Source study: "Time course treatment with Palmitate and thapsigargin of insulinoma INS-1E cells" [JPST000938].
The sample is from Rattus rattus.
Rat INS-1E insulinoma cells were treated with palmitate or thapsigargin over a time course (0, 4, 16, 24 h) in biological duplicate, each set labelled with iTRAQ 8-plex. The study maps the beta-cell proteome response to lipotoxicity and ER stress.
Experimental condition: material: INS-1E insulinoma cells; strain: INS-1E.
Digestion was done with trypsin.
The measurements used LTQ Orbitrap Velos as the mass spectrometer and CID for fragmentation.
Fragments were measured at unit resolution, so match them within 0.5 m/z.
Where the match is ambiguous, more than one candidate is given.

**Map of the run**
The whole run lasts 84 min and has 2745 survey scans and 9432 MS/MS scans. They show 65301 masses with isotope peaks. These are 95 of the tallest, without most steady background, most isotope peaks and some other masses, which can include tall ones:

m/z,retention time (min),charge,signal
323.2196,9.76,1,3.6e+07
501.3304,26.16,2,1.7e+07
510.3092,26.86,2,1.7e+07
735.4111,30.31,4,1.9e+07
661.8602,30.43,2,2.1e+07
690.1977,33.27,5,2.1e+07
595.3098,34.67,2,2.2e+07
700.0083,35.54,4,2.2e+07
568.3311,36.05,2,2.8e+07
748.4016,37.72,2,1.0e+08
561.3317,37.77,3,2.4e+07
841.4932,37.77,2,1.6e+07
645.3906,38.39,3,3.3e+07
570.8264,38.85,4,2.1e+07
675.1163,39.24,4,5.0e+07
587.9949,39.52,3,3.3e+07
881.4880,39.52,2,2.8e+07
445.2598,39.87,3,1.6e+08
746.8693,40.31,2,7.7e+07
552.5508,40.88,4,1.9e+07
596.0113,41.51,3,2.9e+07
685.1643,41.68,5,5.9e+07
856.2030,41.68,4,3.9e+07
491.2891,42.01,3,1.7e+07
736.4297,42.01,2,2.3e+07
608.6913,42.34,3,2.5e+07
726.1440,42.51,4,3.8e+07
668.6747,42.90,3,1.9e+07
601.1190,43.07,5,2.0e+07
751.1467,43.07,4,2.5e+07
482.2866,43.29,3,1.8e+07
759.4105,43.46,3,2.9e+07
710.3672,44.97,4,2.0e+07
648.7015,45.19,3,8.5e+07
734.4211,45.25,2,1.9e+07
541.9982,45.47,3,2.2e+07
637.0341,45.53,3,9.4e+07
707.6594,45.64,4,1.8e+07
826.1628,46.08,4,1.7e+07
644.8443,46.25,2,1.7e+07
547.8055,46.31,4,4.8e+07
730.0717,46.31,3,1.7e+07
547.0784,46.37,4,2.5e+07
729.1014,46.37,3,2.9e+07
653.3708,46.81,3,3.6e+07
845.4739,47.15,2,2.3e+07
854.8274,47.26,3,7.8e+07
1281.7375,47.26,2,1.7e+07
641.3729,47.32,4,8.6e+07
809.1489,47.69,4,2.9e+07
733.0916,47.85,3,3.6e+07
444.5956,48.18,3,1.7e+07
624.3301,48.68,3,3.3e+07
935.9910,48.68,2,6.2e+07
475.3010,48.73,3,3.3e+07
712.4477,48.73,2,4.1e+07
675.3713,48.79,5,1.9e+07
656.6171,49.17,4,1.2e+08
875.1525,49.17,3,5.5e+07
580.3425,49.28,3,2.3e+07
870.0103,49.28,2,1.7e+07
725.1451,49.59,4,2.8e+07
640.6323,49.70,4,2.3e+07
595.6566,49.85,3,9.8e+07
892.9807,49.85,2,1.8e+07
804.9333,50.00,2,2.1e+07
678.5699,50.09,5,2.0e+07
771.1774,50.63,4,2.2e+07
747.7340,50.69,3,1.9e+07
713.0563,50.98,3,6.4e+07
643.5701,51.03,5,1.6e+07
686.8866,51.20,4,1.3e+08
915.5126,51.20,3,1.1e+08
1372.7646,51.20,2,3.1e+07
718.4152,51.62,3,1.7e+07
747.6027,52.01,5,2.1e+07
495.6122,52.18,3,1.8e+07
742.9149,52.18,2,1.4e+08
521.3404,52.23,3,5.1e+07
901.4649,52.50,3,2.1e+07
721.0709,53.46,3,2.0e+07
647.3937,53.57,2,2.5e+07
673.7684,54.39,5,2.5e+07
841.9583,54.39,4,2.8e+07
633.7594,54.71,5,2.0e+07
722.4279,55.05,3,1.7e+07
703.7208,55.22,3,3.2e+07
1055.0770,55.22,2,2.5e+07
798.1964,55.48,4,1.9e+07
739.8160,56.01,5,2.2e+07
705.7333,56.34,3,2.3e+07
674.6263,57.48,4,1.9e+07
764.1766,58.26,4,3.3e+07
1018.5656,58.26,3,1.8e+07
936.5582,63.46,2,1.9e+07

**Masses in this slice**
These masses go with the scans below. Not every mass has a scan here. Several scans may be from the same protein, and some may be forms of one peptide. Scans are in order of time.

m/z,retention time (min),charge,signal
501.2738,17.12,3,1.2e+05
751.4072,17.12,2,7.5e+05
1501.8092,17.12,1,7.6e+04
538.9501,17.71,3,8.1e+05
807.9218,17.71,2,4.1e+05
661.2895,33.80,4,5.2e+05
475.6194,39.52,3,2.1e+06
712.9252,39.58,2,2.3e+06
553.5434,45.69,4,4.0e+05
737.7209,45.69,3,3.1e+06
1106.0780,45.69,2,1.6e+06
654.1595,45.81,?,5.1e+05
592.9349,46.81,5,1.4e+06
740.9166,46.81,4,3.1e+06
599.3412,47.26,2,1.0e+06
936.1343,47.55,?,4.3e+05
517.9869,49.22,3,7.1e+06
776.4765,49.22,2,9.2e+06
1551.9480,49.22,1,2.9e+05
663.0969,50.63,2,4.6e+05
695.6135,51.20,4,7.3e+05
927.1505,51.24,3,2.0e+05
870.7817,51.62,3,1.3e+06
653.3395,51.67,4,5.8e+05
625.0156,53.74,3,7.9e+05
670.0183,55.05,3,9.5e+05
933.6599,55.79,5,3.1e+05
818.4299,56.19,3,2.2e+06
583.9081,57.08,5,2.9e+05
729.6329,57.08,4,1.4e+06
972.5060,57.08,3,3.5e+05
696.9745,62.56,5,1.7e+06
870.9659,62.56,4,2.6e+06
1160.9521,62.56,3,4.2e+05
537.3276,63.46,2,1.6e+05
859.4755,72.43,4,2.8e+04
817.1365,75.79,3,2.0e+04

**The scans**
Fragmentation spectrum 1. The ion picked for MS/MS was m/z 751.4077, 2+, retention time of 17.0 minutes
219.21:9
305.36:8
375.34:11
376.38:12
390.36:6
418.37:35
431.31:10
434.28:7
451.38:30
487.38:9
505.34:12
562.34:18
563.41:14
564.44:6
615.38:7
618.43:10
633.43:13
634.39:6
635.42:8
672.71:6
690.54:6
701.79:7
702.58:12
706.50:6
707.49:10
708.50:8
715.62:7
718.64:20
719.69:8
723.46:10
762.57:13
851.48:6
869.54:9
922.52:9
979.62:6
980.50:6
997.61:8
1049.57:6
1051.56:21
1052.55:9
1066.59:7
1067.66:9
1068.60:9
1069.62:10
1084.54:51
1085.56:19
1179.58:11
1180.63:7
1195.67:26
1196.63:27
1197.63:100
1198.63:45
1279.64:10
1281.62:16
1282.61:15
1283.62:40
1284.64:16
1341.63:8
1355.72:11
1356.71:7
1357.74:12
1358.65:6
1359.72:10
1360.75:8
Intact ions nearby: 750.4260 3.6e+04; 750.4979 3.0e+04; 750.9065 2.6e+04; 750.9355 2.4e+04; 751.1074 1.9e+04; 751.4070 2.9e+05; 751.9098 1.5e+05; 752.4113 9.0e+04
Likeliest peptide: [iTRAQ8plex]-LSQEC[Carbamidomethyl]EK[iTRAQ8plex], 99%
Fragment annotation:
219.21:9 = ?
305.36:8 = ?
375.34:11 = ?
376.38:12 = ?
390.36:6 = a1
418.37:35 = b1
431.31:10 = ?
434.28:7 = y1-NH3
451.38:30 = y1
487.38:9 = b2-H2O
505.34:12 = b2
562.34:18 = y2-H2O
563.41:14 = ?
564.44:6 = ?
615.38:7 = b3-H2O
618.43:10 = ?
633.43:13 = b3
634.39:6 = b3 isotope
635.42:8 = ?
672.71:6 = ?
690.54:6 = ?
701.79:7 = ?
702.58:12 = ?
706.50:6 = ?
707.49:10 = ?
708.50:8 = ?
715.62:7 = ?
718.64:20 = ?
719.69:8 = ?
723.46:10 = y3-NH3
762.57:13 = b4
851.48:6 = y4-H2O
869.54:9 = y4
922.52:9 = b5
979.62:6 = y5-H2O
980.50:6 = y5-NH3
997.61:8 = y5
1049.57:6 = ?
1051.56:21 = b6
1052.55:9 = b6 isotope
1066.59:7 = y6-H2O
1067.66:9 = ?
1068.60:9 = ?
1069.62:10 = ?
1084.54:51 = y6
1085.56:19 = y6 isotope
1179.58:11 = ?
1180.63:7 = ?
1195.67:26 = ?
1196.63:27 = ?
1197.63:100 = ?
1198.63:45 = ?
1279.64:10 = ?
1281.62:16 = ?
1282.61:15 = ?
1283.62:40 = ?
1284.64:16 = ?
1341.63:8 = ?
1355.72:11 = ?
1356.71:7 = ?
1357.74:12 = ?
1358.65:6 = ?
1359.72:10 = ?
1360.75:8 = ?

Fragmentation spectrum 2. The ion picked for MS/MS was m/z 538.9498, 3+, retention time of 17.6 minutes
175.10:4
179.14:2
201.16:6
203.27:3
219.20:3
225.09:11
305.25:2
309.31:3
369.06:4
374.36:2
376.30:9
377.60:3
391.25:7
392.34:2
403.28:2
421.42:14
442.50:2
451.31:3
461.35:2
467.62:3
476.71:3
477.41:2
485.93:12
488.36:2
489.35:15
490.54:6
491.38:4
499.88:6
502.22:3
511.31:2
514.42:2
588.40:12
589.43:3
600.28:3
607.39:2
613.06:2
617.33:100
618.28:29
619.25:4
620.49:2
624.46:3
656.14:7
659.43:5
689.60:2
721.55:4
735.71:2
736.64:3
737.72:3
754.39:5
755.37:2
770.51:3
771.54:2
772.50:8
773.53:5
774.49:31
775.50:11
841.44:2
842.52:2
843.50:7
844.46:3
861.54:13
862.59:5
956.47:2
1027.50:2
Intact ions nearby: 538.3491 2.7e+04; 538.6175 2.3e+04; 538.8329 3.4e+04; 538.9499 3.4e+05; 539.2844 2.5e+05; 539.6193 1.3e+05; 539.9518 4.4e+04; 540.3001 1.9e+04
Likeliest peptide: [iTRAQ8plex]-ALVADSHPESER, 99%
Fragment annotation:
175.10:4 = y1
179.14:2 = ?
201.16:6 = ?
203.27:3 = ?
219.20:3 = ?
225.09:11 = ?
305.25:2 = ?
309.31:3 = ?
369.06:4 = ?
374.36:2 = ?
376.30:9 = b1
377.60:3 = ?
391.25:7 = y3
392.34:2 = y3 isotope
403.28:2 = ?
421.42:14 = y7++
442.50:2 = ?
451.31:3 = ?
461.35:2 = a2
467.62:3 = ?
476.71:3 = ?
477.41:2 = ?
485.93:12 = ?
488.36:2 = ?
489.35:15 = b2
490.54:6 = b2 isotope
491.38:4 = ?
499.88:6 = b7++
502.22:3 = y4-H2O
511.31:2 = ?
514.42:2 = y9++
588.40:12 = b3
589.43:3 = b3 isotope
600.28:3 = y5-NH3
607.39:2 = ?
613.06:2 = ?
617.33:100 = y5
618.28:29 = y5 isotope
619.25:4 = ?
620.49:2 = ?
624.46:3 = ?
656.14:7 = ?
659.43:5 = b4
689.60:2 = ?
721.55:4 = ?
735.71:2 = ?
736.64:3 = ?
737.72:3 = ?
754.39:5 = y6
755.37:2 = y6 isotope
770.51:3 = ?
771.54:2 = ?
772.50:8 = ?
773.53:5 = ?
774.49:31 = b5
775.50:11 = b5 isotope
841.44:2 = y7
842.52:2 = ?
843.50:7 = b6-H2O
844.46:3 = b6-H2O isotope
861.54:13 = b6
862.59:5 = b6 isotope
956.47:2 = y8
1027.50:2 = y9

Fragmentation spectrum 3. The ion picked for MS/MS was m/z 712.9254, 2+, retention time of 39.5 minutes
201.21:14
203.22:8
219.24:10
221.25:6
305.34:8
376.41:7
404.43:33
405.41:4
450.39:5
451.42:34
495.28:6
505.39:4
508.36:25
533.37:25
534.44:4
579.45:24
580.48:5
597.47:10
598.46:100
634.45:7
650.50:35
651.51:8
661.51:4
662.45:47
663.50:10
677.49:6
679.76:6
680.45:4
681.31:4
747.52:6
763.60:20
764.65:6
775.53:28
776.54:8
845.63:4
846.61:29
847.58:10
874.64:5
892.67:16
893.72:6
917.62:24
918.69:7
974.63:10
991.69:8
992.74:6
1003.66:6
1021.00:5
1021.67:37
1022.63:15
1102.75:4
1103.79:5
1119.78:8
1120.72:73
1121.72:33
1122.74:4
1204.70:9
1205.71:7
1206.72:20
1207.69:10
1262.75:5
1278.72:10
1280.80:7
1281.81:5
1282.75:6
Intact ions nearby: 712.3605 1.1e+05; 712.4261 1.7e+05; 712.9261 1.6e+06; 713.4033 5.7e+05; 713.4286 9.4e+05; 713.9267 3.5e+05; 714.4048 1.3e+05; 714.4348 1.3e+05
Likeliest peptide: [iTRAQ8plex]-VEEIAAGK[iTRAQ8plex], 99%
Fragment annotation:
201.21:14 = ?
203.22:8 = ?
219.24:10 = ?
221.25:6 = ?
305.34:8 = ?
376.41:7 = a1
404.43:33 = b1
405.41:4 = b1 isotope
450.39:5 = ?
451.42:34 = y1
495.28:6 = ?
505.39:4 = a2
508.36:25 = y2
533.37:25 = b2
534.44:4 = b2 isotope
579.45:24 = y3
580.48:5 = y3 isotope
597.47:10 = ?
598.46:100 = ?
634.45:7 = a3
650.50:35 = y4
651.51:8 = y4 isotope
661.51:4 = ?
662.45:47 = b3
663.50:10 = b3 isotope
677.49:6 = ?
679.76:6 = ?
680.45:4 = ?
681.31:4 = ?
747.52:6 = a4
763.60:20 = y5
764.65:6 = y5 isotope
775.53:28 = b4
776.54:8 = b4 isotope
845.63:4 = ?
846.61:29 = b5
847.58:10 = b5 isotope
874.64:5 = y6-H2O
892.67:16 = y6
893.72:6 = y6 isotope
917.62:24 = b6
918.69:7 = b6 isotope
974.63:10 = b7
991.69:8 = ?
992.74:6 = ?
1003.66:6 = y7-H2O
1021.00:5 = ?
1021.67:37 = y7
1022.63:15 = y7 isotope
1102.75:4 = ?
1103.79:5 = ?
1119.78:8 = ?
1120.72:73 = ?
1121.72:33 = ?
1122.74:4 = ?
1204.70:9 = ?
1205.71:7 = ?
1206.72:20 = ?
1207.69:10 = ?
1262.75:5 = ?
1278.72:10 = ?
1280.80:7 = ?
1281.81:5 = ?
1282.75:6 = ?

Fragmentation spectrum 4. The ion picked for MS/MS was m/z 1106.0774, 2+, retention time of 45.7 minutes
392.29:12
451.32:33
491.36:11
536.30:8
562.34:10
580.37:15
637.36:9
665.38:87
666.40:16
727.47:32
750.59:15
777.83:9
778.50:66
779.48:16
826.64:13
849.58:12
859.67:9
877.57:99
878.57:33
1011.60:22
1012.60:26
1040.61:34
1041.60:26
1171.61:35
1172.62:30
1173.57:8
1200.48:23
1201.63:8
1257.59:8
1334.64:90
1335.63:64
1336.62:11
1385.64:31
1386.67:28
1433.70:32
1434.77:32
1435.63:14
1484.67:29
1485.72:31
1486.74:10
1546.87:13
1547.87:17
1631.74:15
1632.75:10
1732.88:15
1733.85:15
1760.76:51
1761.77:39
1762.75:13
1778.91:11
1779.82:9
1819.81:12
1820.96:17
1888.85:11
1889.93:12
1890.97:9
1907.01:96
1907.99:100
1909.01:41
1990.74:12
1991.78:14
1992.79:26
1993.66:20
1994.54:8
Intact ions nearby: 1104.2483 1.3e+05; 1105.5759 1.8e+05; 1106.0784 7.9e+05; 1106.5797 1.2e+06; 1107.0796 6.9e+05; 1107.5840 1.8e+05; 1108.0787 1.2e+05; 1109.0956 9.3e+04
Likeliest peptide: [iTRAQ8plex]-SSGEIVYC[Carbamidomethyl]GQVFEK[iTRAQ8plex], 99%
Fragment annotation:
392.29:12 = b1
451.32:33 = y1 or a2
491.36:11 = ?
536.30:8 = b3
562.34:10 = y2-H2O
580.37:15 = y2
637.36:9 = a4
665.38:87 = b4
666.40:16 = b4 isotope
727.47:32 = y3
750.59:15 = ?
777.83:9 = ?
778.50:66 = b5
779.48:16 = b5 isotope
826.64:13 = y4
849.58:12 = a6
859.67:9 = ?
877.57:99 = b6
878.57:33 = b6 isotope
1011.60:22 = y6
1012.60:26 = a7
1040.61:34 = b7
1041.60:26 = b7 isotope
1171.61:35 = y7
1172.62:30 = y7 isotope
1173.57:8 = ?
1200.48:23 = b8
1201.63:8 = b8 isotope
1257.59:8 = b9
1334.64:90 = y8
1335.63:64 = y8 isotope
1336.62:11 = ?
1385.64:31 = b10
1386.67:28 = b10 isotope
1433.70:32 = y9
1434.77:32 = y9 isotope
1435.63:14 = ?
1484.67:29 = b11
1485.72:31 = b11 isotope
1486.74:10 = ?
1546.87:13 = y10
1547.87:17 = ?
1631.74:15 = b12
1632.75:10 = b12 isotope
1732.88:15 = y12
1733.85:15 = y12 isotope
1760.76:51 = b13
1761.77:39 = b13 isotope
1762.75:13 = ?
1778.91:11 = ?
1779.82:9 = ?
1819.81:12 = y13
1820.96:17 = y13 isotope
1888.85:11 = ?
1889.93:12 = ?
1890.97:9 = ?
1907.01:96 = ?
1907.99:100 = ?
1909.01:41 = ?
1990.74:12 = ?
1991.78:14 = ?
1992.79:26 = ?
1993.66:20 = ?
1994.54:8 = ?

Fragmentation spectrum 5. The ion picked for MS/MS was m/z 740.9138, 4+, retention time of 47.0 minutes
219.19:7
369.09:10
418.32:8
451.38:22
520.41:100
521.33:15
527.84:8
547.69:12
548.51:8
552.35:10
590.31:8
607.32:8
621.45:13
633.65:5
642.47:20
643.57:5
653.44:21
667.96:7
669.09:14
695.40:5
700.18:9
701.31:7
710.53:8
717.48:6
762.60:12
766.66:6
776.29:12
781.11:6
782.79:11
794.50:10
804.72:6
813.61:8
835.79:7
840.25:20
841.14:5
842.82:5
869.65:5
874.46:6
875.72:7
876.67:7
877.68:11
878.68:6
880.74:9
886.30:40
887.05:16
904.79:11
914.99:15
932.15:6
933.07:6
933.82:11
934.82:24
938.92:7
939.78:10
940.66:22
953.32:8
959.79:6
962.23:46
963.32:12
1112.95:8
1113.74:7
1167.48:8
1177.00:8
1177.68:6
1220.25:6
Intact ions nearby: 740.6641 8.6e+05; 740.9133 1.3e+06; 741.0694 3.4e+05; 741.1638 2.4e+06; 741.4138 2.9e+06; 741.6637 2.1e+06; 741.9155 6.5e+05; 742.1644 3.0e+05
Likeliest peptide: [iTRAQ8plex]-LQQLK[iTRAQ8plex]DETGELSSADEK[iTRAQ8plex]R with an M+1 precursor, 30%
Fragment annotation:
219.19:7 = ?
369.09:10 = ?
418.32:8 = b1
451.38:22 = ?
520.41:100 = ?
521.33:15 = ?
527.84:8 = ?
547.69:12 = ?
548.51:8 = ?
552.35:10 = ?
590.31:8 = y2-NH3
607.32:8 = y2
621.45:13 = ?
633.65:5 = ?
642.47:20 = ?
643.57:5 = ?
653.44:21 = ?
667.96:7 = b6++
669.09:14 = ?
695.40:5 = ?
700.18:9 = ?
701.31:7 = ?
710.53:8 = ?
717.48:6 = ?
762.60:12 = ?
766.66:6 = ?
776.29:12 = ?
781.11:6 = ?
782.79:11 = ?
794.50:10 = ?
804.72:6 = ?
813.61:8 = y12++
835.79:7 = ?
840.25:20 = ?
841.14:5 = ?
842.82:5 = ?
869.65:5 = ?
874.46:6 = ?
875.72:7 = ?
876.67:7 = ?
877.68:11 = ?
878.68:6 = ?
880.74:9 = ?
886.30:40 = ?
887.05:16 = ?
904.79:11 = ?
914.99:15 = ?
932.15:6 = ?
933.07:6 = ?
933.82:11 = ?
934.82:24 = ?
938.92:7 = ?
939.78:10 = ?
940.66:22 = ?
953.32:8 = ?
959.79:6 = ?
962.23:46 = ?
963.32:12 = ?
1112.95:8 = b15++
1113.74:7 = ?
1167.48:8 = ?
1177.00:8 = ?
1177.68:6 = ?
1220.25:6 = ?

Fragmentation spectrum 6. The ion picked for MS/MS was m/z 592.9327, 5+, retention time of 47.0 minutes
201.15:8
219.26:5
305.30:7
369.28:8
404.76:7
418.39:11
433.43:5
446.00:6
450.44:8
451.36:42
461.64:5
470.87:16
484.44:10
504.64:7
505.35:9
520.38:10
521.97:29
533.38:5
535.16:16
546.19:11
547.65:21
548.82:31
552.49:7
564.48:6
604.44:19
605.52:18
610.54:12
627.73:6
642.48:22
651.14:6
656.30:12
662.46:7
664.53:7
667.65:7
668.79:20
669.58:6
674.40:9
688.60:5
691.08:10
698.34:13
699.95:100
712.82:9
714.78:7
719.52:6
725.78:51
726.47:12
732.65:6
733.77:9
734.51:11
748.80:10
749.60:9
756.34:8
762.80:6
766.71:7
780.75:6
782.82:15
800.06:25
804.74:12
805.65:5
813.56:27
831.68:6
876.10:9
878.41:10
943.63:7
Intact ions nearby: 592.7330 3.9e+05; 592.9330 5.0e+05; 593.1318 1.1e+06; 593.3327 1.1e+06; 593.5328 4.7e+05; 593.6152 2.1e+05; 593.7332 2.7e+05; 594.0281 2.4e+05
Likeliest peptide: [iTRAQ8plex]-LQQLK[iTRAQ8plex]DETGELSSADEK[iTRAQ8plex]R with an M+1 precursor, 99%
Fragment annotation:
201.15:8 = ?
219.26:5 = ?
305.30:7 = ?
369.28:8 = ?
404.76:7 = ?
418.39:11 = b1
433.43:5 = ?
446.00:6 = ?
450.44:8 = ?
451.36:42 = ?
461.64:5 = ?
470.87:16 = ?
484.44:10 = ?
504.64:7 = ?
505.35:9 = y6++
520.38:10 = ?
521.97:29 = ?
533.38:5 = ?
535.16:16 = ?
546.19:11 = b2
547.65:21 = ?
548.82:31 = y7++
552.49:7 = ?
564.48:6 = ?
604.44:19 = ?
605.52:18 = ?
610.54:12 = b5++
627.73:6 = ?
642.48:22 = ?
651.14:6 = ?
656.30:12 = ?
662.46:7 = ?
664.53:7 = ?
667.65:7 = ?
668.79:20 = ?
669.58:6 = ?
674.40:9 = b3
688.60:5 = ?
691.08:10 = ?
698.34:13 = y10++
699.95:100 = ?
712.82:9 = ?
714.78:7 = ?
719.52:6 = ?
725.78:51 = ?
726.47:12 = ?
732.65:6 = b7++
733.77:9 = ?
734.51:11 = ?
748.80:10 = y11++
749.60:9 = ?
756.34:8 = ?
762.80:6 = ?
766.71:7 = ?
780.75:6 = ?
782.82:15 = ?
800.06:25 = ?
804.74:12 = ?
805.65:5 = ?
813.56:27 = y12++
831.68:6 = ?
876.10:9 = b10++
878.41:10 = ?
943.63:7 = ?

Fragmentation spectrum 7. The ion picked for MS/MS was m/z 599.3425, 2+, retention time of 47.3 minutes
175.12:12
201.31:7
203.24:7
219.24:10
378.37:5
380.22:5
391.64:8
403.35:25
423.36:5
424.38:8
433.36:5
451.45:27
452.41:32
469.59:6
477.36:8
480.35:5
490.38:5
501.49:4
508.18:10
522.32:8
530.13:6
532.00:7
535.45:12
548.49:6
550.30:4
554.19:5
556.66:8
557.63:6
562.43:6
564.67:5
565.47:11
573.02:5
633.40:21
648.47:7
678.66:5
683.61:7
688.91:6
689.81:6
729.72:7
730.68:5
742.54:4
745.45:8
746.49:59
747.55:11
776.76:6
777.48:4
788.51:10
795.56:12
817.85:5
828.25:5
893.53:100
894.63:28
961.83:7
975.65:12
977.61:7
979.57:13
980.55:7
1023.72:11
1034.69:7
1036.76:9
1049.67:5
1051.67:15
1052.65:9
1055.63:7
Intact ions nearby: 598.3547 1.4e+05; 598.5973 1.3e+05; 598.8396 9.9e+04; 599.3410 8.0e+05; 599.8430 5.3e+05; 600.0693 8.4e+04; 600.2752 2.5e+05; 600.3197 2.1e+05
Likeliest peptide: [iTRAQ8plex]-FLTEVER, 99%
Fragment annotation:
175.12:12 = y1
201.31:7 = ?
203.24:7 = ?
219.24:10 = ?
378.37:5 = ?
380.22:5 = ?
391.64:8 = ?
403.35:25 = y3
423.36:5 = ?
424.38:8 = a1
433.36:5 = ?
451.45:27 = ?
452.41:32 = b1
469.59:6 = ?
477.36:8 = ?
480.35:5 = ?
490.38:5 = ?
501.49:4 = ?
508.18:10 = ?
522.32:8 = ?
530.13:6 = ?
532.00:7 = ?
535.45:12 = ?
548.49:6 = ?
550.30:4 = ?
554.19:5 = ?
556.66:8 = ?
557.63:6 = ?
562.43:6 = ?
564.67:5 = ?
565.47:11 = b2
573.02:5 = ?
633.40:21 = y5
648.47:7 = b3-H2O
678.66:5 = ?
683.61:7 = ?
688.91:6 = ?
689.81:6 = ?
729.72:7 = ?
730.68:5 = ?
742.54:4 = ?
745.45:8 = ?
746.49:59 = y6
747.55:11 = y6 isotope
776.76:6 = ?
777.48:4 = b4-H2O
788.51:10 = ?
795.56:12 = b4
817.85:5 = ?
828.25:5 = ?
893.53:100 = ?
894.63:28 = b5
961.83:7 = ?
975.65:12 = ?
977.61:7 = ?
979.57:13 = ?
980.55:7 = ?
1023.72:11 = b6
1034.69:7 = ?
1036.76:9 = ?
1049.67:5 = ?
1051.67:15 = ?
1052.65:9 = ?
1055.63:7 = ?

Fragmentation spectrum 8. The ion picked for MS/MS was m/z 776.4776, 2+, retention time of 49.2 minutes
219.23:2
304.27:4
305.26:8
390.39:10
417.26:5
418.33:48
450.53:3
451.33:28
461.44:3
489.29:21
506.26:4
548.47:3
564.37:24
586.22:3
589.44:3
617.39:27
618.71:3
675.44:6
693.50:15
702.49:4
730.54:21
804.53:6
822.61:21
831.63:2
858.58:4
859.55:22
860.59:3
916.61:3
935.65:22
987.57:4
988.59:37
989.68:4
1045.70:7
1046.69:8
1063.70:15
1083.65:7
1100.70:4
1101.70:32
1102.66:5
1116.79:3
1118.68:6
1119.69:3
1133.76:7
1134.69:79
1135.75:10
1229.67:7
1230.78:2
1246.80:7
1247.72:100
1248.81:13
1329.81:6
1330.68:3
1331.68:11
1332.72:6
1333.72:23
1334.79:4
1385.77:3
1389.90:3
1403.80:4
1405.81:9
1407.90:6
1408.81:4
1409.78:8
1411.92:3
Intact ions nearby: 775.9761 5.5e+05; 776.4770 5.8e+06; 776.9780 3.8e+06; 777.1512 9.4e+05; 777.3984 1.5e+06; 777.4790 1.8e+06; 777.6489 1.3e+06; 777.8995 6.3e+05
Likeliest peptide: [iTRAQ8plex]-IAQLEEIK[iTRAQ8plex], 99%
Fragment annotation:
219.23:2 = ?
304.27:4 = ?
305.26:8 = ?
390.39:10 = a1
417.26:5 = ?
418.33:48 = b1
450.53:3 = ?
451.33:28 = y1
461.44:3 = a2
489.29:21 = b2
506.26:4 = ?
548.47:3 = ?
564.37:24 = y2
586.22:3 = ?
589.44:3 = a3
617.39:27 = b3
618.71:3 = ?
675.44:6 = y3-H2O
693.50:15 = y3
702.49:4 = a4
730.54:21 = b4
804.53:6 = y4-H2O
822.61:21 = y4
831.63:2 = a5
858.58:4 = ?
859.55:22 = b5
860.59:3 = b5 isotope
916.61:3 = ?
935.65:22 = y5
987.57:4 = ?
988.59:37 = b6
989.68:4 = b6 isotope
1045.70:7 = y6-H2O
1046.69:8 = y6-NH3
1063.70:15 = y6
1083.65:7 = b7-H2O
1100.70:4 = ?
1101.70:32 = b7
1102.66:5 = b7 isotope
1116.79:3 = y7-H2O
1118.68:6 = ?
1119.69:3 = ?
1133.76:7 = ?
1134.69:79 = y7
1135.75:10 = y7 isotope
1229.67:7 = ?
1230.78:2 = ?
1246.80:7 = ?
1247.72:100 = ?
1248.81:13 = ?
1329.81:6 = ?
1330.68:3 = ?
1331.68:11 = ?
1332.72:6 = ?
1333.72:23 = ?
1334.79:4 = ?
1385.77:3 = ?
1389.90:3 = ?
1403.80:4 = ?
1405.81:9 = ?
1407.90:6 = ?
1408.81:4 = ?
1409.78:8 = ?
1411.92:3 = ?

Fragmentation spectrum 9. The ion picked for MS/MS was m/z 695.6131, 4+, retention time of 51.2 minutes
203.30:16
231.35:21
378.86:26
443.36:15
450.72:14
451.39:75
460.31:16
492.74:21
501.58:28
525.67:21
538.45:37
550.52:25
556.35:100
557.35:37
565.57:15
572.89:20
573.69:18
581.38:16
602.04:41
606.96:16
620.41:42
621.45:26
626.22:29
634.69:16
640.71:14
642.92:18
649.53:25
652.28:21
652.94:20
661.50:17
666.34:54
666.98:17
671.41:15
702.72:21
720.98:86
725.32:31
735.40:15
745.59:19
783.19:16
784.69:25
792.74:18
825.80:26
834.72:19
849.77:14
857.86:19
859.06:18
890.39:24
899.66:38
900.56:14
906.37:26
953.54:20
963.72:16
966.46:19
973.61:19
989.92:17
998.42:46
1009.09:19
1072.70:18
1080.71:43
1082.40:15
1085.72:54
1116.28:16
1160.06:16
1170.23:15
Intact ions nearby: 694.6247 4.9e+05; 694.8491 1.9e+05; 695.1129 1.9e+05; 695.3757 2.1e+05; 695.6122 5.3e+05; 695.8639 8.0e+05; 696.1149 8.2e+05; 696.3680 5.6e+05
Likeliest peptide: [iTRAQ8plex]-RIPLAEW[Dioxidation]ESRIEEVDAQM[Oxidation]VR, 85%
Fragment annotation:
203.30:16 = ?
231.35:21 = b1++
378.86:26 = ?
443.36:15 = ?
450.72:14 = ?
451.39:75 = ?
460.31:16 = ?
492.74:21 = b6++
501.58:28 = ?
525.67:21 = ?
538.45:37 = ?
550.52:25 = ?
556.35:100 = b2-H2O
557.35:37 = b2-H2O isotope
565.57:15 = ?
572.89:20 = ?
573.69:18 = ?
581.38:16 = ?
602.04:41 = b7++
606.96:16 = ?
620.41:42 = y5
621.45:26 = ?
626.22:29 = ?
634.69:16 = ?
640.71:14 = ?
642.92:18 = ?
649.53:25 = b13+++
652.28:21 = ?
652.94:20 = ?
661.50:17 = ?
666.34:54 = b8++ or y16+++
666.98:17 = ?
671.41:15 = b3
702.72:21 = ?
720.98:86 = b15+++
725.32:31 = y12++
735.40:15 = y6
745.59:19 = ?
783.19:16 = ?
784.69:25 = b4
792.74:18 = ?
825.80:26 = ?
834.72:19 = ?
849.77:14 = ?
857.86:19 = ?
859.06:18 = ?
890.39:24 = ?
899.66:38 = ?
900.56:14 = ?
906.37:26 = ?
953.54:20 = ?
963.72:16 = ?
966.46:19 = ?
973.61:19 = b13++
989.92:17 = ?
998.42:46 = y16++
1009.09:19 = ?
1072.70:18 = ?
1080.71:43 = b15++
1082.40:15 = ?
1085.72:54 = ?
1116.28:16 = b16++
1160.06:16 = y19++
1170.23:15 = ?

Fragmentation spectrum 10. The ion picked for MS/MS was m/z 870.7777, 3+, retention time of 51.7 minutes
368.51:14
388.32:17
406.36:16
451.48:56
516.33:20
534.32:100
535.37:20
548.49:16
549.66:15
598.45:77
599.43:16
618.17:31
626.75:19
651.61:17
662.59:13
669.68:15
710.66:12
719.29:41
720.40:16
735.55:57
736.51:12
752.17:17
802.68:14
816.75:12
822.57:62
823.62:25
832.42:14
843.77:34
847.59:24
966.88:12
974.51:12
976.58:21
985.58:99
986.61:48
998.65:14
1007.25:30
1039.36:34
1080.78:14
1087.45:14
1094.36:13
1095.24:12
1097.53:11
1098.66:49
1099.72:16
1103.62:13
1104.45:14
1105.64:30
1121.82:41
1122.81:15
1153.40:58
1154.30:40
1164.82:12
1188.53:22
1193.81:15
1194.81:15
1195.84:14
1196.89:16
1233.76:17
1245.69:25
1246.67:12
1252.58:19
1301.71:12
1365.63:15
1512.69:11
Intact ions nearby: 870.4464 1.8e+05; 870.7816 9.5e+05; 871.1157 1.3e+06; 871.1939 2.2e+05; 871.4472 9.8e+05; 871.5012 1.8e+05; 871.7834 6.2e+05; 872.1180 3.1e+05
Likeliest peptide: [iTRAQ8plex]-TQPTDEEM[Oxidation]LFIYSHFK[iTRAQ8plex], 99%
Fragment annotation:
368.51:14 = y3++
388.32:17 = ?
406.36:16 = b1
451.48:56 = y1
516.33:20 = b2-H2O
534.32:100 = b2
535.37:20 = b2 isotope
548.49:16 = ?
549.66:15 = ?
598.45:77 = y2
599.43:16 = y2 isotope
618.17:31 = ?
626.75:19 = ?
651.61:17 = ?
662.59:13 = ?
669.68:15 = ?
710.66:12 = ?
719.29:41 = ?
720.40:16 = ?
735.55:57 = y3
736.51:12 = y3 isotope
752.17:17 = ?
802.68:14 = ?
816.75:12 = ?
822.57:62 = y4
823.62:25 = y4 isotope
832.42:14 = ?
843.77:34 = ?
847.59:24 = b5
966.88:12 = ?
974.51:12 = ?
976.58:21 = b6
985.58:99 = y5
986.61:48 = y5 isotope
998.65:14 = ?
1007.25:30 = b14++
1039.36:34 = y14++
1080.78:14 = b15++
1087.45:14 = ?
1094.36:13 = ?
1095.24:12 = ?
1097.53:11 = ?
1098.66:49 = y6
1099.72:16 = y6 isotope
1103.62:13 = ?
1104.45:14 = ?
1105.64:30 = b7
1121.82:41 = ?
1122.81:15 = ?
1153.40:58 = ?
1154.30:40 = ?
1164.82:12 = ?
1188.53:22 = ?
1193.81:15 = ?
1194.81:15 = ?
1195.84:14 = ?
1196.89:16 = ?
1233.76:17 = ?
1245.69:25 = y7
1246.67:12 = y7 isotope
1252.58:19 = b8
1301.71:12 = ?
1365.63:15 = b9
1512.69:11 = b10

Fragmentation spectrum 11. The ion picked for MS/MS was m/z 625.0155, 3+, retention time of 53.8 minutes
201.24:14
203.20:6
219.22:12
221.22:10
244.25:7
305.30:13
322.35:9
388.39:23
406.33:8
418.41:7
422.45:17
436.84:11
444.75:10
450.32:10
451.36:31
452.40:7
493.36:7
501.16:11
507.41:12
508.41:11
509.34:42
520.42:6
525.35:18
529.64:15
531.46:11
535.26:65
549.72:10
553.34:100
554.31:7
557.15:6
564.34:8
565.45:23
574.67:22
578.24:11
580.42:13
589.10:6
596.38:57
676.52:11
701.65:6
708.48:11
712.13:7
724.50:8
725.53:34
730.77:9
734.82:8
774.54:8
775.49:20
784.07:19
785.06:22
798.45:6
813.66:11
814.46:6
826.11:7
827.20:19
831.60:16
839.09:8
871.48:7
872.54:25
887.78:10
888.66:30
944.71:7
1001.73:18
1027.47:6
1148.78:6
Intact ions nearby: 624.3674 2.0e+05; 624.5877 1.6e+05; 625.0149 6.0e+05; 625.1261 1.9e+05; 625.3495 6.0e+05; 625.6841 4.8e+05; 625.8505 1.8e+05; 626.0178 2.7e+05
Likeliest peptide: [iTRAQ8plex]-ELEVLLM[Oxidation]C[Carbamidomethyl]NK[iTRAQ8plex], 99%
Fragment annotation:
201.24:14 = ?
203.20:6 = ?
219.22:12 = ?
221.22:10 = ?
244.25:7 = ?
305.30:13 = ?
322.35:9 = ?
388.39:23 = ?
406.33:8 = a1
418.41:7 = ?
422.45:17 = ?
436.84:11 = y4++
444.75:10 = b5++
450.32:10 = ?
451.36:31 = y1
452.40:7 = y1 isotope
493.36:7 = y5++
501.16:11 = ?
507.41:12 = ?
508.41:11 = ?
509.34:42 = ?
520.42:6 = ?
525.35:18 = ?
529.64:15 = ?
531.46:11 = ?
535.26:65 = ?
549.72:10 = ?
553.34:100 = ?
554.31:7 = ?
557.15:6 = ?
564.34:8 = ?
565.45:23 = y2
574.67:22 = ?
578.24:11 = ?
580.42:13 = ?
589.10:6 = ?
596.38:57 = ?
676.52:11 = b3
701.65:6 = ?
708.48:11 = y3-NH3
712.13:7 = ?
724.50:8 = ?
725.53:34 = y3
730.77:9 = ?
734.82:8 = ?
774.54:8 = ?
775.49:20 = b4
784.07:19 = ?
785.06:22 = ?
798.45:6 = ?
813.66:11 = ?
814.46:6 = ?
826.11:7 = ?
827.20:19 = ?
831.60:16 = ?
839.09:8 = ?
871.48:7 = ?
872.54:25 = y4
887.78:10 = ?
888.66:30 = b5
944.71:7 = ?
1001.73:18 = b6
1027.47:6 = ?
1148.78:6 = b7

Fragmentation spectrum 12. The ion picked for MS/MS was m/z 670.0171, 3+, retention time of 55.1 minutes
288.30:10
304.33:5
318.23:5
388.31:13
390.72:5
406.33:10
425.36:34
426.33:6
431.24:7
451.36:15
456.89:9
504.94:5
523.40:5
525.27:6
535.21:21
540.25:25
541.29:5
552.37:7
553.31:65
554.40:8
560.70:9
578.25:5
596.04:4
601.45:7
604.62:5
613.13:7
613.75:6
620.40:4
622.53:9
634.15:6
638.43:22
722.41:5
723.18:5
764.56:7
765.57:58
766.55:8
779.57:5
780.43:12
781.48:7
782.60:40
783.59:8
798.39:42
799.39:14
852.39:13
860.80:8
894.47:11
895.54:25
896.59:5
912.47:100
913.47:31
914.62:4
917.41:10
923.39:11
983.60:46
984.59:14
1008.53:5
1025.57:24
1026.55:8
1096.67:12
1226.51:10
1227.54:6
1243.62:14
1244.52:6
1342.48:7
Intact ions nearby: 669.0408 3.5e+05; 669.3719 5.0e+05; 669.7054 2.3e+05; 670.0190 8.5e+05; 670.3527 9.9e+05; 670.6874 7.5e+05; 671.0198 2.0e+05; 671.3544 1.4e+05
Likeliest peptide: [iTRAQ8plex]-TFLVW[Dioxidation]INEEDHLR, 90%
Fragment annotation:
288.30:10 = y2
304.33:5 = ?
318.23:5 = ?
388.31:13 = ?
390.72:5 = y6-H2O++
406.33:10 = b1
425.36:34 = y3
426.33:6 = y3 isotope
431.24:7 = ?
451.36:15 = ?
456.89:9 = y7++
504.94:5 = ?
523.40:5 = y4-NH3
525.27:6 = ?
535.21:21 = y12+++
540.25:25 = y4
541.29:5 = y4 isotope
552.37:7 = ?
553.31:65 = b2
554.40:8 = b2 isotope
560.70:9 = ?
578.25:5 = ?
596.04:4 = ?
601.45:7 = ?
604.62:5 = ?
613.13:7 = ?
613.75:6 = ?
620.40:4 = ?
622.53:9 = y9++
634.15:6 = ?
638.43:22 = a3
722.41:5 = ?
723.18:5 = ?
764.56:7 = ?
765.57:58 = b4
766.55:8 = b4 isotope
779.57:5 = ?
780.43:12 = y6-H2O
781.48:7 = y6-H2O isotope
782.60:40 = ?
783.59:8 = ?
798.39:42 = y6
799.39:14 = y6 isotope
852.39:13 = ?
860.80:8 = b11++
894.47:11 = y7-H2O
895.54:25 = ?
896.59:5 = ?
912.47:100 = y7
913.47:31 = y7 isotope
914.62:4 = ?
917.41:10 = b12++
923.39:11 = ?
983.60:46 = b5
984.59:14 = b5 isotope
1008.53:5 = y8-NH3
1025.57:24 = y8
1026.55:8 = y8 isotope
1096.67:12 = b6
1226.51:10 = ?
1227.54:6 = ?
1243.62:14 = y9
1244.52:6 = y9 isotope
1342.48:7 = ?

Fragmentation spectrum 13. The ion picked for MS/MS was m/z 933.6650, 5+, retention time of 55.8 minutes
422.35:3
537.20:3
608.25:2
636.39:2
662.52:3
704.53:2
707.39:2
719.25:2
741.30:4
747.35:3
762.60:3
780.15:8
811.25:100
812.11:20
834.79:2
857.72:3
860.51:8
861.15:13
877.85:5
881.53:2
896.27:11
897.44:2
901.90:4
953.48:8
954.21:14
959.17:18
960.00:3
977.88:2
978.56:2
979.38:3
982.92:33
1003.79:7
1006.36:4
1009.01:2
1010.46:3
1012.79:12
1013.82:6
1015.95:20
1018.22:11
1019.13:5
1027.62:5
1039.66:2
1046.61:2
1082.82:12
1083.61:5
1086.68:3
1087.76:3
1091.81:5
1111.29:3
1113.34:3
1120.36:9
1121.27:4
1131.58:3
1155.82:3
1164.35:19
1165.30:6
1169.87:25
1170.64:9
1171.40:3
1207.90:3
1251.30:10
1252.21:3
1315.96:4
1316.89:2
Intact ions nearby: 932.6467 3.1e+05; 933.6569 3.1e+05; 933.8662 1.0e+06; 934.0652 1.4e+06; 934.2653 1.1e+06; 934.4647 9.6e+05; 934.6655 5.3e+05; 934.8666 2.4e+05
Likeliest peptide: [iTRAQ8plex]-HQQLLDLAQDHFSSVSQVYEEDAVPSITPC[Carbamidomethyl]RFTGSEIR, 90%
Fragment annotation:
422.35:3 = ?
537.20:3 = ?
608.25:2 = ?
636.39:2 = ?
662.52:3 = ?
704.53:2 = ?
707.39:2 = ?
719.25:2 = ?
741.30:4 = ?
747.35:3 = ?
762.60:3 = ?
780.15:8 = ?
811.25:100 = b4 or y14++
812.11:20 = ?
834.79:2 = ?
857.72:3 = ?
860.51:8 = ?
861.15:13 = ?
877.85:5 = ?
881.53:2 = ?
896.27:11 = y16++
897.44:2 = ?
901.90:4 = ?
953.48:8 = ?
954.21:14 = ?
959.17:18 = b22+++
960.00:3 = ?
977.88:2 = ?
978.56:2 = ?
979.38:3 = ?
982.92:33 = b23+++
1003.79:7 = ?
1006.36:4 = ?
1009.01:2 = ?
1010.46:3 = ?
1012.79:12 = b15++
1013.82:6 = ?
1015.95:20 = ?
1018.22:11 = y18++
1019.13:5 = ?
1027.62:5 = ?
1039.66:2 = b6
1046.61:2 = ?
1082.82:12 = y19++
1083.61:5 = ?
1086.68:3 = ?
1087.76:3 = ?
1091.81:5 = ?
1111.29:3 = ?
1113.34:3 = ?
1120.36:9 = b17++
1121.27:4 = ?
1131.58:3 = ?
1155.82:3 = ?
1164.35:19 = y20++
1165.30:6 = ?
1169.87:25 = b18++
1170.64:9 = ?
1171.40:3 = ?
1207.90:3 = ?
1251.30:10 = b19++
1252.21:3 = ?
1315.96:4 = ?
1316.89:2 = ?

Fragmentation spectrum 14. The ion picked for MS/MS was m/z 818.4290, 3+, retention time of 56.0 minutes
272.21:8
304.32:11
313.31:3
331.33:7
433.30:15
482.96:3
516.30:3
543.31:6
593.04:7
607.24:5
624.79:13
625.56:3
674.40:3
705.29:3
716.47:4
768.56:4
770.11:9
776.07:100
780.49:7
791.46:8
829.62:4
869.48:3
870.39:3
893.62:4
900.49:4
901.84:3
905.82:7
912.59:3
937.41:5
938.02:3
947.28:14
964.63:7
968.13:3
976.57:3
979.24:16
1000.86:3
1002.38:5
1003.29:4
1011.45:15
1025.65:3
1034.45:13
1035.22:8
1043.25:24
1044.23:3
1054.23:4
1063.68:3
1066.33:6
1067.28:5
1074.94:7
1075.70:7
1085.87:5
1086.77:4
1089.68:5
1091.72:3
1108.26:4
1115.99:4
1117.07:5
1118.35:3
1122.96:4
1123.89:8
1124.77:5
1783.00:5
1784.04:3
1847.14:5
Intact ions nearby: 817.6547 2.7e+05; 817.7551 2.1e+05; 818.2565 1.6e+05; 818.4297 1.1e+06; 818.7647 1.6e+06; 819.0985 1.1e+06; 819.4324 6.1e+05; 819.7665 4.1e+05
Likeliest peptide: [iTRAQ8plex]-QM[Oxidation]AEIAVNAVLTVADM[Oxidation]ERR, 99%
Fragment annotation:
272.21:8 = ?
304.32:11 = y4++
313.31:3 = y2-H2O
331.33:7 = y2
433.30:15 = b1
482.96:3 = ?
516.30:3 = ?
543.31:6 = ?
593.04:7 = ?
607.24:5 = y4
624.79:13 = b9++
625.56:3 = ?
674.40:3 = ?
705.29:3 = y5-NH3
716.47:4 = ?
768.56:4 = ?
770.11:9 = ?
776.07:100 = ?
780.49:7 = b4
791.46:8 = ?
829.62:4 = ?
869.48:3 = ?
870.39:3 = ?
893.62:4 = b5
900.49:4 = ?
901.84:3 = ?
905.82:7 = ?
912.59:3 = ?
937.41:5 = ?
938.02:3 = ?
947.28:14 = ?
964.63:7 = b6
968.13:3 = ?
976.57:3 = y8-NH3
979.24:16 = ?
1000.86:3 = ?
1002.38:5 = ?
1003.29:4 = ?
1011.45:15 = y18++
1025.65:3 = ?
1034.45:13 = ?
1035.22:8 = ?
1043.25:24 = ?
1044.23:3 = ?
1054.23:4 = ?
1063.68:3 = b7
1066.33:6 = ?
1067.28:5 = ?
1074.94:7 = ?
1075.70:7 = ?
1085.87:5 = ?
1086.77:4 = ?
1089.68:5 = ?
1091.72:3 = ?
1108.26:4 = ?
1115.99:4 = ?
1117.07:5 = ?
1118.35:3 = ?
1122.96:4 = ?
1123.89:8 = ?
1124.77:5 = ?
1783.00:5 = ?
1784.04:3 = ?
1847.14:5 = b15

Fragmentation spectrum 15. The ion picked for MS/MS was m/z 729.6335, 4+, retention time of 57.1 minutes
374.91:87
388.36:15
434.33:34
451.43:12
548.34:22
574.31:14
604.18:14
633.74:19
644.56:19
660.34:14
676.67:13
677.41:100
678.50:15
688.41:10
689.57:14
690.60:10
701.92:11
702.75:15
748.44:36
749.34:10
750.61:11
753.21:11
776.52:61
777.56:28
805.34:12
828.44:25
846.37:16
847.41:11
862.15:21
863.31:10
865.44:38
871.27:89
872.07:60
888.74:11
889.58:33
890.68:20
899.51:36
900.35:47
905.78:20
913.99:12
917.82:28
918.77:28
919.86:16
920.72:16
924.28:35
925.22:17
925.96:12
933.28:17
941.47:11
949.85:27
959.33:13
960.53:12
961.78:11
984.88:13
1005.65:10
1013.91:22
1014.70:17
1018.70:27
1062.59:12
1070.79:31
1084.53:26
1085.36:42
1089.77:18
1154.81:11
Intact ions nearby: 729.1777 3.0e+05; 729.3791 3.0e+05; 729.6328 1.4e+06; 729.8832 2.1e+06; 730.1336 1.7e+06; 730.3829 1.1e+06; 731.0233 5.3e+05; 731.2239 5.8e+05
Likeliest peptide: [iTRAQ8plex]-ENEVLEAW[Dioxidation]K[iTRAQ8plex]SLLDAC[Carbamidomethyl]EGRR, 85%
Fragment annotation:
374.91:87 = y6++
388.36:15 = y3
434.33:34 = b1
451.43:12 = ?
548.34:22 = b2
574.31:14 = ?
604.18:14 = ?
633.74:19 = ?
644.56:19 = ?
660.34:14 = y5-NH3 or b3-NH3
676.67:13 = ?
677.41:100 = y5 or b3
678.50:15 = ?
688.41:10 = ?
689.57:14 = ?
690.60:10 = ?
701.92:11 = ?
702.75:15 = ?
748.44:36 = y6
749.34:10 = y6 isotope
750.61:11 = ?
753.21:11 = ?
776.52:61 = b4
777.56:28 = b4 isotope
805.34:12 = y11++
828.44:25 = ?
846.37:16 = ?
847.41:11 = ?
862.15:21 = ?
863.31:10 = ?
865.44:38 = ?
871.27:89 = ?
872.07:60 = ?
888.74:11 = ?
889.58:33 = b5
890.68:20 = b5 isotope
899.51:36 = ?
900.35:47 = ?
905.78:20 = ?
913.99:12 = y12++ or b10++
917.82:28 = ?
918.77:28 = ?
919.86:16 = ?
920.72:16 = ?
924.28:35 = ?
925.22:17 = ?
925.96:12 = ?
933.28:17 = ?
941.47:11 = ?
949.85:27 = y13++
959.33:13 = ?
960.53:12 = ?
961.78:11 = b11-H2O++
984.88:13 = ?
1005.65:10 = ?
1013.91:22 = ?
1014.70:17 = ?
1018.70:27 = ?
1062.59:12 = ?
1070.79:31 = y15++
1084.53:26 = ?
1085.36:42 = ?
1089.77:18 = y9 or b7
1154.81:11 = ?

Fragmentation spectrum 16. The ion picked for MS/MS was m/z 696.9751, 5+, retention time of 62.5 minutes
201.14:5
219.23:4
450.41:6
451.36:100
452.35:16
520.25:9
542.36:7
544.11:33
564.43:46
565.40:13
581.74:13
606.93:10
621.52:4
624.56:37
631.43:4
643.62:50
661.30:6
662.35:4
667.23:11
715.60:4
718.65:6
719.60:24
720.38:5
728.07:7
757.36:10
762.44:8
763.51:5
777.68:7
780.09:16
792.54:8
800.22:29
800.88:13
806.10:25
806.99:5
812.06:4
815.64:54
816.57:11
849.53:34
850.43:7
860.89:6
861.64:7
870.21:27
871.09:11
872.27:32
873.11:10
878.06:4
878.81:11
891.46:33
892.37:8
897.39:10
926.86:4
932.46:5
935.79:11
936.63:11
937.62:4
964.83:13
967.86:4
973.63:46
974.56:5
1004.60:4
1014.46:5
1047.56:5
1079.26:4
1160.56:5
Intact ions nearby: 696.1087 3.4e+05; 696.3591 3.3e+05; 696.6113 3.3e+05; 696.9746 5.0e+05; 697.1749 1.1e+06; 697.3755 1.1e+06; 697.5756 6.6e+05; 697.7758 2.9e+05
Likeliest peptide: [iTRAQ8plex]-SISHYHETLGEALQGVELEFSGLDIK[iTRAQ8plex], 99%
Fragment annotation:
201.14:5 = ?
219.23:4 = ?
450.41:6 = ?
451.36:100 = y1
452.35:16 = y1 isotope
520.25:9 = ?
542.36:7 = y7++
544.11:33 = ?
564.43:46 = y2
565.40:13 = y2 isotope
581.74:13 = b13+++
606.93:10 = y8++
621.52:4 = ?
624.56:37 = b14+++
631.43:4 = ?
643.62:50 = b15+++
661.30:6 = ?
662.35:4 = ?
667.23:11 = ?
715.60:4 = b10++
718.65:6 = ?
719.60:24 = b17+++
720.38:5 = ?
728.07:7 = y10++
757.36:10 = b18+++
762.44:8 = ?
763.51:5 = ?
777.68:7 = y11++
780.09:16 = b11++
792.54:8 = y4
800.22:29 = b19+++
800.88:13 = ?
806.10:25 = y12++
806.99:5 = ?
812.06:4 = ?
815.64:54 = b12++
816.57:11 = ?
849.53:34 = y5
850.43:7 = y5 isotope
860.89:6 = ?
861.64:7 = ?
870.21:27 = y13++
871.09:11 = ?
872.27:32 = b13++
873.11:10 = ?
878.06:4 = ?
878.81:11 = ?
891.46:33 = ?
892.37:8 = ?
897.39:10 = b22+++
926.86:4 = ?
932.46:5 = ?
935.79:11 = b14++
936.63:11 = ?
937.62:4 = ?
964.83:13 = b15++
967.86:4 = ?
973.63:46 = b24+++
974.56:5 = ?
1004.60:4 = ?
1014.46:5 = ?
1047.56:5 = ?
1079.26:4 = ?
1160.56:5 = ?

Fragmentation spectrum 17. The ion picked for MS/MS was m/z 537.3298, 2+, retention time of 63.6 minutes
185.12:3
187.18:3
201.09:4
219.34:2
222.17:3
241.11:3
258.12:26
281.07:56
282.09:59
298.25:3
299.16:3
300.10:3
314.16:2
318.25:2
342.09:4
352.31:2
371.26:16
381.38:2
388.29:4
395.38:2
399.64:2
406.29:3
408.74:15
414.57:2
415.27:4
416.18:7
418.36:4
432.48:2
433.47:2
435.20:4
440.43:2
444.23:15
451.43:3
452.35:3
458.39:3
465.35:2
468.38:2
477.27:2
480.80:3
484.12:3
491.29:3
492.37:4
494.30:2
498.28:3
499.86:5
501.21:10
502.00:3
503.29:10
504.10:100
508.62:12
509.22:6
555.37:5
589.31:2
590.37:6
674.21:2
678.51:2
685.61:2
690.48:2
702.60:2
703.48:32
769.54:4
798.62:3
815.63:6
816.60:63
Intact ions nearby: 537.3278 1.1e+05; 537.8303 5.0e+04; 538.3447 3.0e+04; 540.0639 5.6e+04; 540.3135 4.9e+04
Likeliest peptide: [iTRAQ8plex]-TLSPVPR, 50%
Fragment annotation:
185.12:3 = ?
187.18:3 = ?
201.09:4 = ?
219.34:2 = ?
222.17:3 = ?
241.11:3 = ?
258.12:26 = ?
281.07:56 = ?
282.09:59 = ?
298.25:3 = ?
299.16:3 = ?
300.10:3 = ?
314.16:2 = ?
318.25:2 = ?
342.09:4 = ?
352.31:2 = ?
371.26:16 = y3
381.38:2 = ?
388.29:4 = ?
395.38:2 = ?
399.64:2 = ?
406.29:3 = b1
408.74:15 = ?
414.57:2 = ?
415.27:4 = ?
416.18:7 = ?
418.36:4 = ?
432.48:2 = ?
433.47:2 = ?
435.20:4 = ?
440.43:2 = ?
444.23:15 = ?
451.43:3 = ?
452.35:3 = ?
458.39:3 = ?
465.35:2 = ?
468.38:2 = y4
477.27:2 = ?
480.80:3 = ?
484.12:3 = ?
491.29:3 = a2
492.37:4 = ?
494.30:2 = ?
498.28:3 = ?
499.86:5 = ?
501.21:10 = b2-H2O
502.00:3 = ?
503.29:10 = ?
504.10:100 = ?
508.62:12 = ?
509.22:6 = ?
555.37:5 = y5
589.31:2 = ?
590.37:6 = ?
674.21:2 = ?
678.51:2 = ?
685.61:2 = ?
690.48:2 = ?
702.60:2 = ?
703.48:32 = b4
769.54:4 = ?
798.62:3 = ?
815.63:6 = ?
816.60:63 = ?

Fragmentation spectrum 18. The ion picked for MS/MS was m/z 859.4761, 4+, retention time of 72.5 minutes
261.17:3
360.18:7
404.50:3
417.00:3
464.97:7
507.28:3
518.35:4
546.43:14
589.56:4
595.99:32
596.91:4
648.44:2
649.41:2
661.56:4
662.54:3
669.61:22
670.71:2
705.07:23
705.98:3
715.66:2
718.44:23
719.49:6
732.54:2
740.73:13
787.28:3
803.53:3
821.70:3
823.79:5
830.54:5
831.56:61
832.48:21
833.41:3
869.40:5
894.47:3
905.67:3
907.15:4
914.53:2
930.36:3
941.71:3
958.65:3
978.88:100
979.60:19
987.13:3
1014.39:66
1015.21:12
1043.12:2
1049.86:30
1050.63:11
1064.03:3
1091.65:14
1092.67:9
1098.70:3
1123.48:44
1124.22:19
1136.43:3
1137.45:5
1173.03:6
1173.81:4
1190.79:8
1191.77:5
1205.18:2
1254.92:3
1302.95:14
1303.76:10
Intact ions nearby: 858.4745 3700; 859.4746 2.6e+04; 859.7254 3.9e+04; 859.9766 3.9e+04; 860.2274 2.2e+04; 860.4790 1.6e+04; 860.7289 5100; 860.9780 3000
Likeliest peptide: [iTRAQ8plex]-AAAAELPYVFAAPESFEELK[iTRAQ8plex]FLLSGR, 90%
Fragment annotation:
261.17:3 = ?
360.18:7 = ?
404.50:3 = ?
417.00:3 = ?
464.97:7 = ?
507.28:3 = ?
518.35:4 = b3
546.43:14 = b8++
589.56:4 = ?
595.99:32 = b9++
596.91:4 = ?
648.44:2 = ?
649.41:2 = ?
661.56:4 = ?
662.54:3 = ?
669.61:22 = b10++
670.71:2 = ?
705.07:23 = b11++
705.98:3 = ?
715.66:2 = ?
718.44:23 = b5
719.49:6 = b5 isotope
732.54:2 = ?
740.73:13 = b12++
787.28:3 = ?
803.53:3 = a6
821.70:3 = ?
823.79:5 = ?
830.54:5 = ?
831.56:61 = b6
832.48:21 = b6 isotope
833.41:3 = ?
869.40:5 = ?
894.47:3 = ?
905.67:3 = ?
907.15:4 = ?
914.53:2 = ?
930.36:3 = ?
941.71:3 = ?
958.65:3 = ?
978.88:100 = y14++
979.60:19 = ?
987.13:3 = ?
1014.39:66 = y15++
1015.21:12 = ?
1043.12:2 = ?
1049.86:30 = y16++
1050.63:11 = ?
1064.03:3 = ?
1091.65:14 = b8
1092.67:9 = b8 isotope
1098.70:3 = ?
1123.48:44 = y17++
1124.22:19 = ?
1136.43:3 = ?
1137.45:5 = ?
1173.03:6 = ?
1173.81:4 = ?
1190.79:8 = b9
1191.77:5 = b9 isotope
1205.18:2 = ?
1254.92:3 = ?
1302.95:14 = y20++
1303.76:10 = ?

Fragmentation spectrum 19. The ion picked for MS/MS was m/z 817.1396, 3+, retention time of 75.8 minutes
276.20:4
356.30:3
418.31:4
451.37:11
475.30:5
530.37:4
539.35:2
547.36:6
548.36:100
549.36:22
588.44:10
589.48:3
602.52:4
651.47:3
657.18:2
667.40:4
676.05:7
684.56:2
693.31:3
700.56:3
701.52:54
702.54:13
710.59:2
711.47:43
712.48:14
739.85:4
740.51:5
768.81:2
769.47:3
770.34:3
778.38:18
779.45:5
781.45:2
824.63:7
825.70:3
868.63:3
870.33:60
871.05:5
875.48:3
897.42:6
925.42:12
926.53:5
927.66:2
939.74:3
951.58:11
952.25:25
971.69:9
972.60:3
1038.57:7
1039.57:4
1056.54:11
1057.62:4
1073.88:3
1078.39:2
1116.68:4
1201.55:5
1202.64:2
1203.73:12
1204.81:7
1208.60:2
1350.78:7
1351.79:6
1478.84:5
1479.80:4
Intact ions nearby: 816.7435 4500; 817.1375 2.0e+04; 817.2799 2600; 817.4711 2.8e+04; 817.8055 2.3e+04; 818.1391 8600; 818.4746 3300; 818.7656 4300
Likeliest peptide: [iTRAQ8plex]-LGLIPEEFFQFLYPK[iTRAQ8plex], 99%
Fragment annotation:
276.20:4 = ?
356.30:3 = y3++
418.31:4 = b1
451.37:11 = y1
475.30:5 = b2
530.37:4 = y2-H2O
539.35:2 = ?
547.36:6 = ?
548.36:100 = y2
549.36:22 = y2 isotope
588.44:10 = b3
589.48:3 = b3 isotope
602.52:4 = b8++
651.47:3 = ?
657.18:2 = ?
667.40:4 = ?
676.05:7 = b9++
684.56:2 = ?
693.31:3 = ?
700.56:3 = ?
701.52:54 = b4
702.54:13 = b4 isotope
710.59:2 = ?
711.47:43 = y3
712.48:14 = y3 isotope
739.85:4 = ?
740.51:5 = ?
768.81:2 = ?
769.47:3 = ?
770.34:3 = ?
778.38:18 = ?
779.45:5 = ?
781.45:2 = ?
824.63:7 = y4
825.70:3 = y4 isotope
868.63:3 = ?
870.33:60 = b12++
871.05:5 = ?
875.48:3 = ?
897.42:6 = ?
925.42:12 = ?
926.53:5 = ?
927.66:2 = ?
939.74:3 = ?
951.58:11 = b13++
952.25:25 = ?
971.69:9 = y5
972.60:3 = y5 isotope
1038.57:7 = ?
1039.57:4 = ?
1056.54:11 = b7
1057.62:4 = b7 isotope
1073.88:3 = ?
1078.39:2 = ?
1116.68:4 = ?
1201.55:5 = ?
1202.64:2 = ?
1203.73:12 = b8
1204.81:7 = b8 isotope
1208.60:2 = ?
1350.78:7 = b9
1351.79:6 = b9 isotope
1478.84:5 = b10
1479.80:4 = b10 isotope

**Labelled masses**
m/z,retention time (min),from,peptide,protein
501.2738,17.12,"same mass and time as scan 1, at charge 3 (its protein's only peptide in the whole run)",[iTRAQ8plex]-LSQEC[Carbamidomethyl]EK[iTRAQ8plex],Hspa4 (rests on one peptide)
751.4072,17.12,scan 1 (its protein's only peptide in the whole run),[iTRAQ8plex]-LSQEC[Carbamidomethyl]EK[iTRAQ8plex],Hspa4 (rests on one peptide)
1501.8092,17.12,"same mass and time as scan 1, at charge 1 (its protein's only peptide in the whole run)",[iTRAQ8plex]-LSQEC[Carbamidomethyl]EK[iTRAQ8plex],Hspa4 (rests on one peptide)
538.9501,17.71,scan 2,[iTRAQ8plex]-ALVADSHPESER,Sptbn1
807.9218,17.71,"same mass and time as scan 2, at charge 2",[iTRAQ8plex]-ALVADSHPESER,Sptbn1
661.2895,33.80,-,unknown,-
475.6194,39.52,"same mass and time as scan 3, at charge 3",[iTRAQ8plex]-VEEIAAGK[iTRAQ8plex],Rpl18a
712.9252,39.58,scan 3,[iTRAQ8plex]-VEEIAAGK[iTRAQ8plex],Rpl18a
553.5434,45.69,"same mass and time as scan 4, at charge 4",[iTRAQ8plex]-SSGEIVYC[Carbamidomethyl]GQVFEK[iTRAQ8plex],Rpl18a
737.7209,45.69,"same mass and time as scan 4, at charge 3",[iTRAQ8plex]-SSGEIVYC[Carbamidomethyl]GQVFEK[iTRAQ8plex],Rpl18a
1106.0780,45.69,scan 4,[iTRAQ8plex]-SSGEIVYC[Carbamidomethyl]GQVFEK[iTRAQ8plex],Rpl18a
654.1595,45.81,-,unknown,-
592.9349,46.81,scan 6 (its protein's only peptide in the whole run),[iTRAQ8plex]-LQQLK[iTRAQ8plex]DETGELSSADEK[iTRAQ8plex]R with an M+1 precursor,Upf1 (rests on one peptide)
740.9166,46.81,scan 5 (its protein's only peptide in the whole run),[iTRAQ8plex]-LQQLK[iTRAQ8plex]DETGELSSADEK[iTRAQ8plex]R with an M+1 precursor (only a guess),"Upf1, if the peptide is right (rests on one peptide)"
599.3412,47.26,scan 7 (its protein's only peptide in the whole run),[iTRAQ8plex]-FLTEVER,Minpp1 (rests on one peptide)
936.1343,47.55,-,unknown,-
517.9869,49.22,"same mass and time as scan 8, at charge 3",[iTRAQ8plex]-IAQLEEIK[iTRAQ8plex],Atp5pb
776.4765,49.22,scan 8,[iTRAQ8plex]-IAQLEEIK[iTRAQ8plex],Atp5pb
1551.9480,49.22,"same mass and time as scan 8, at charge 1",[iTRAQ8plex]-IAQLEEIK[iTRAQ8plex],Atp5pb
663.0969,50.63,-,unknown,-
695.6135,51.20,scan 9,[iTRAQ8plex]-RIPLAEW[Dioxidation]ESRIEEVDAQM[Oxidation]VR,Uqcrc1
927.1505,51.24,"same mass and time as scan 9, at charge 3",[iTRAQ8plex]-RIPLAEW[Dioxidation]ESRIEEVDAQM[Oxidation]VR,Uqcrc1
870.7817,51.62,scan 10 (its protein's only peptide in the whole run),[iTRAQ8plex]-TQPTDEEM[Oxidation]LFIYSHFK[iTRAQ8plex],Dbi (rests on one peptide)
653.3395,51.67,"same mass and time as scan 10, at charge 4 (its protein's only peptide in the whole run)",[iTRAQ8plex]-TQPTDEEM[Oxidation]LFIYSHFK[iTRAQ8plex],Dbi (rests on one peptide)
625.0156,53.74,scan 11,[iTRAQ8plex]-ELEVLLM[Oxidation]C[Carbamidomethyl]NK[iTRAQ8plex],Rpl32
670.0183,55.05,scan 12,[iTRAQ8plex]-TFLVW[Dioxidation]INEEDHLR,Ckb
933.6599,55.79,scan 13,[iTRAQ8plex]-HQQLLDLAQDHFSSVSQVYEEDAVPSITPC[Carbamidomethyl]RFTGSEIR,Uqcrc1
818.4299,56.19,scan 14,[iTRAQ8plex]-QM[Oxidation]AEIAVNAVLTVADM[Oxidation]ERR,Cct5
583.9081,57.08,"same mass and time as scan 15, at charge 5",[iTRAQ8plex]-ENEVLEAW[Dioxidation]K[iTRAQ8plex]SLLDAC[Carbamidomethyl]EGRR,Sptbn1
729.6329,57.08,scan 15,[iTRAQ8plex]-ENEVLEAW[Dioxidation]K[iTRAQ8plex]SLLDAC[Carbamidomethyl]EGRR,Sptbn1
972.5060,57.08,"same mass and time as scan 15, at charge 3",[iTRAQ8plex]-ENEVLEAW[Dioxidation]K[iTRAQ8plex]SLLDAC[Carbamidomethyl]EGRR,Sptbn1
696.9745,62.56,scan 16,[iTRAQ8plex]-SISHYHETLGEALQGVELEFSGLDIK[iTRAQ8plex],Tm9sf3
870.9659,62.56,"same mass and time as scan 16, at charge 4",[iTRAQ8plex]-SISHYHETLGEALQGVELEFSGLDIK[iTRAQ8plex],Tm9sf3
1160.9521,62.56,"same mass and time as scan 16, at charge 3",[iTRAQ8plex]-SISHYHETLGEALQGVELEFSGLDIK[iTRAQ8plex],Tm9sf3
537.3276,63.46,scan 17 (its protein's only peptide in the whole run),[iTRAQ8plex]-TLSPVPR (uncertain),"Plekha4, if the peptide is right (rests on one peptide)"
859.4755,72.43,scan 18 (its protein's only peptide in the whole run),[iTRAQ8plex]-AAAAELPYVFAAPESFEELK[iTRAQ8plex]FLLSGR,Nop14 (rests on one peptide)
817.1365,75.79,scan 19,[iTRAQ8plex]-LGLIPEEFFQFLYPK[iTRAQ8plex],Atp5pb

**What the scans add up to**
- Scans 2 and 15: 2 peptides of Spectrin beta chain (Sptbn1, A6JQC5, Rattus norvegicus). These scans cover residues 1657-1668 and 1886-1904 of its 2363 residues.
- Scans 3 and 4: 2 peptides of Large ribosomal subunit protein eL20 (Rpl18a, P62718, Rattus norvegicus). These scans cover residues 57-70 and 129-136 of its 176 residues.
- Scans 8 and 19: 2 peptides of ATP synthase peripheral stalk subunit b, mitochondrial (Atp5pb, P19511, Rattus norvegicus). These scans cover residues 56-70 and 132-139 of its 256 residues.
- Scans 9 and 13: 2 peptides of Cytochrome b-c1 complex subunit 1, mitochondrial (Uqcrc1, Q68FY0, Rattus norvegicus). These scans cover residues 239-276 and 423-442 of its 480 residues.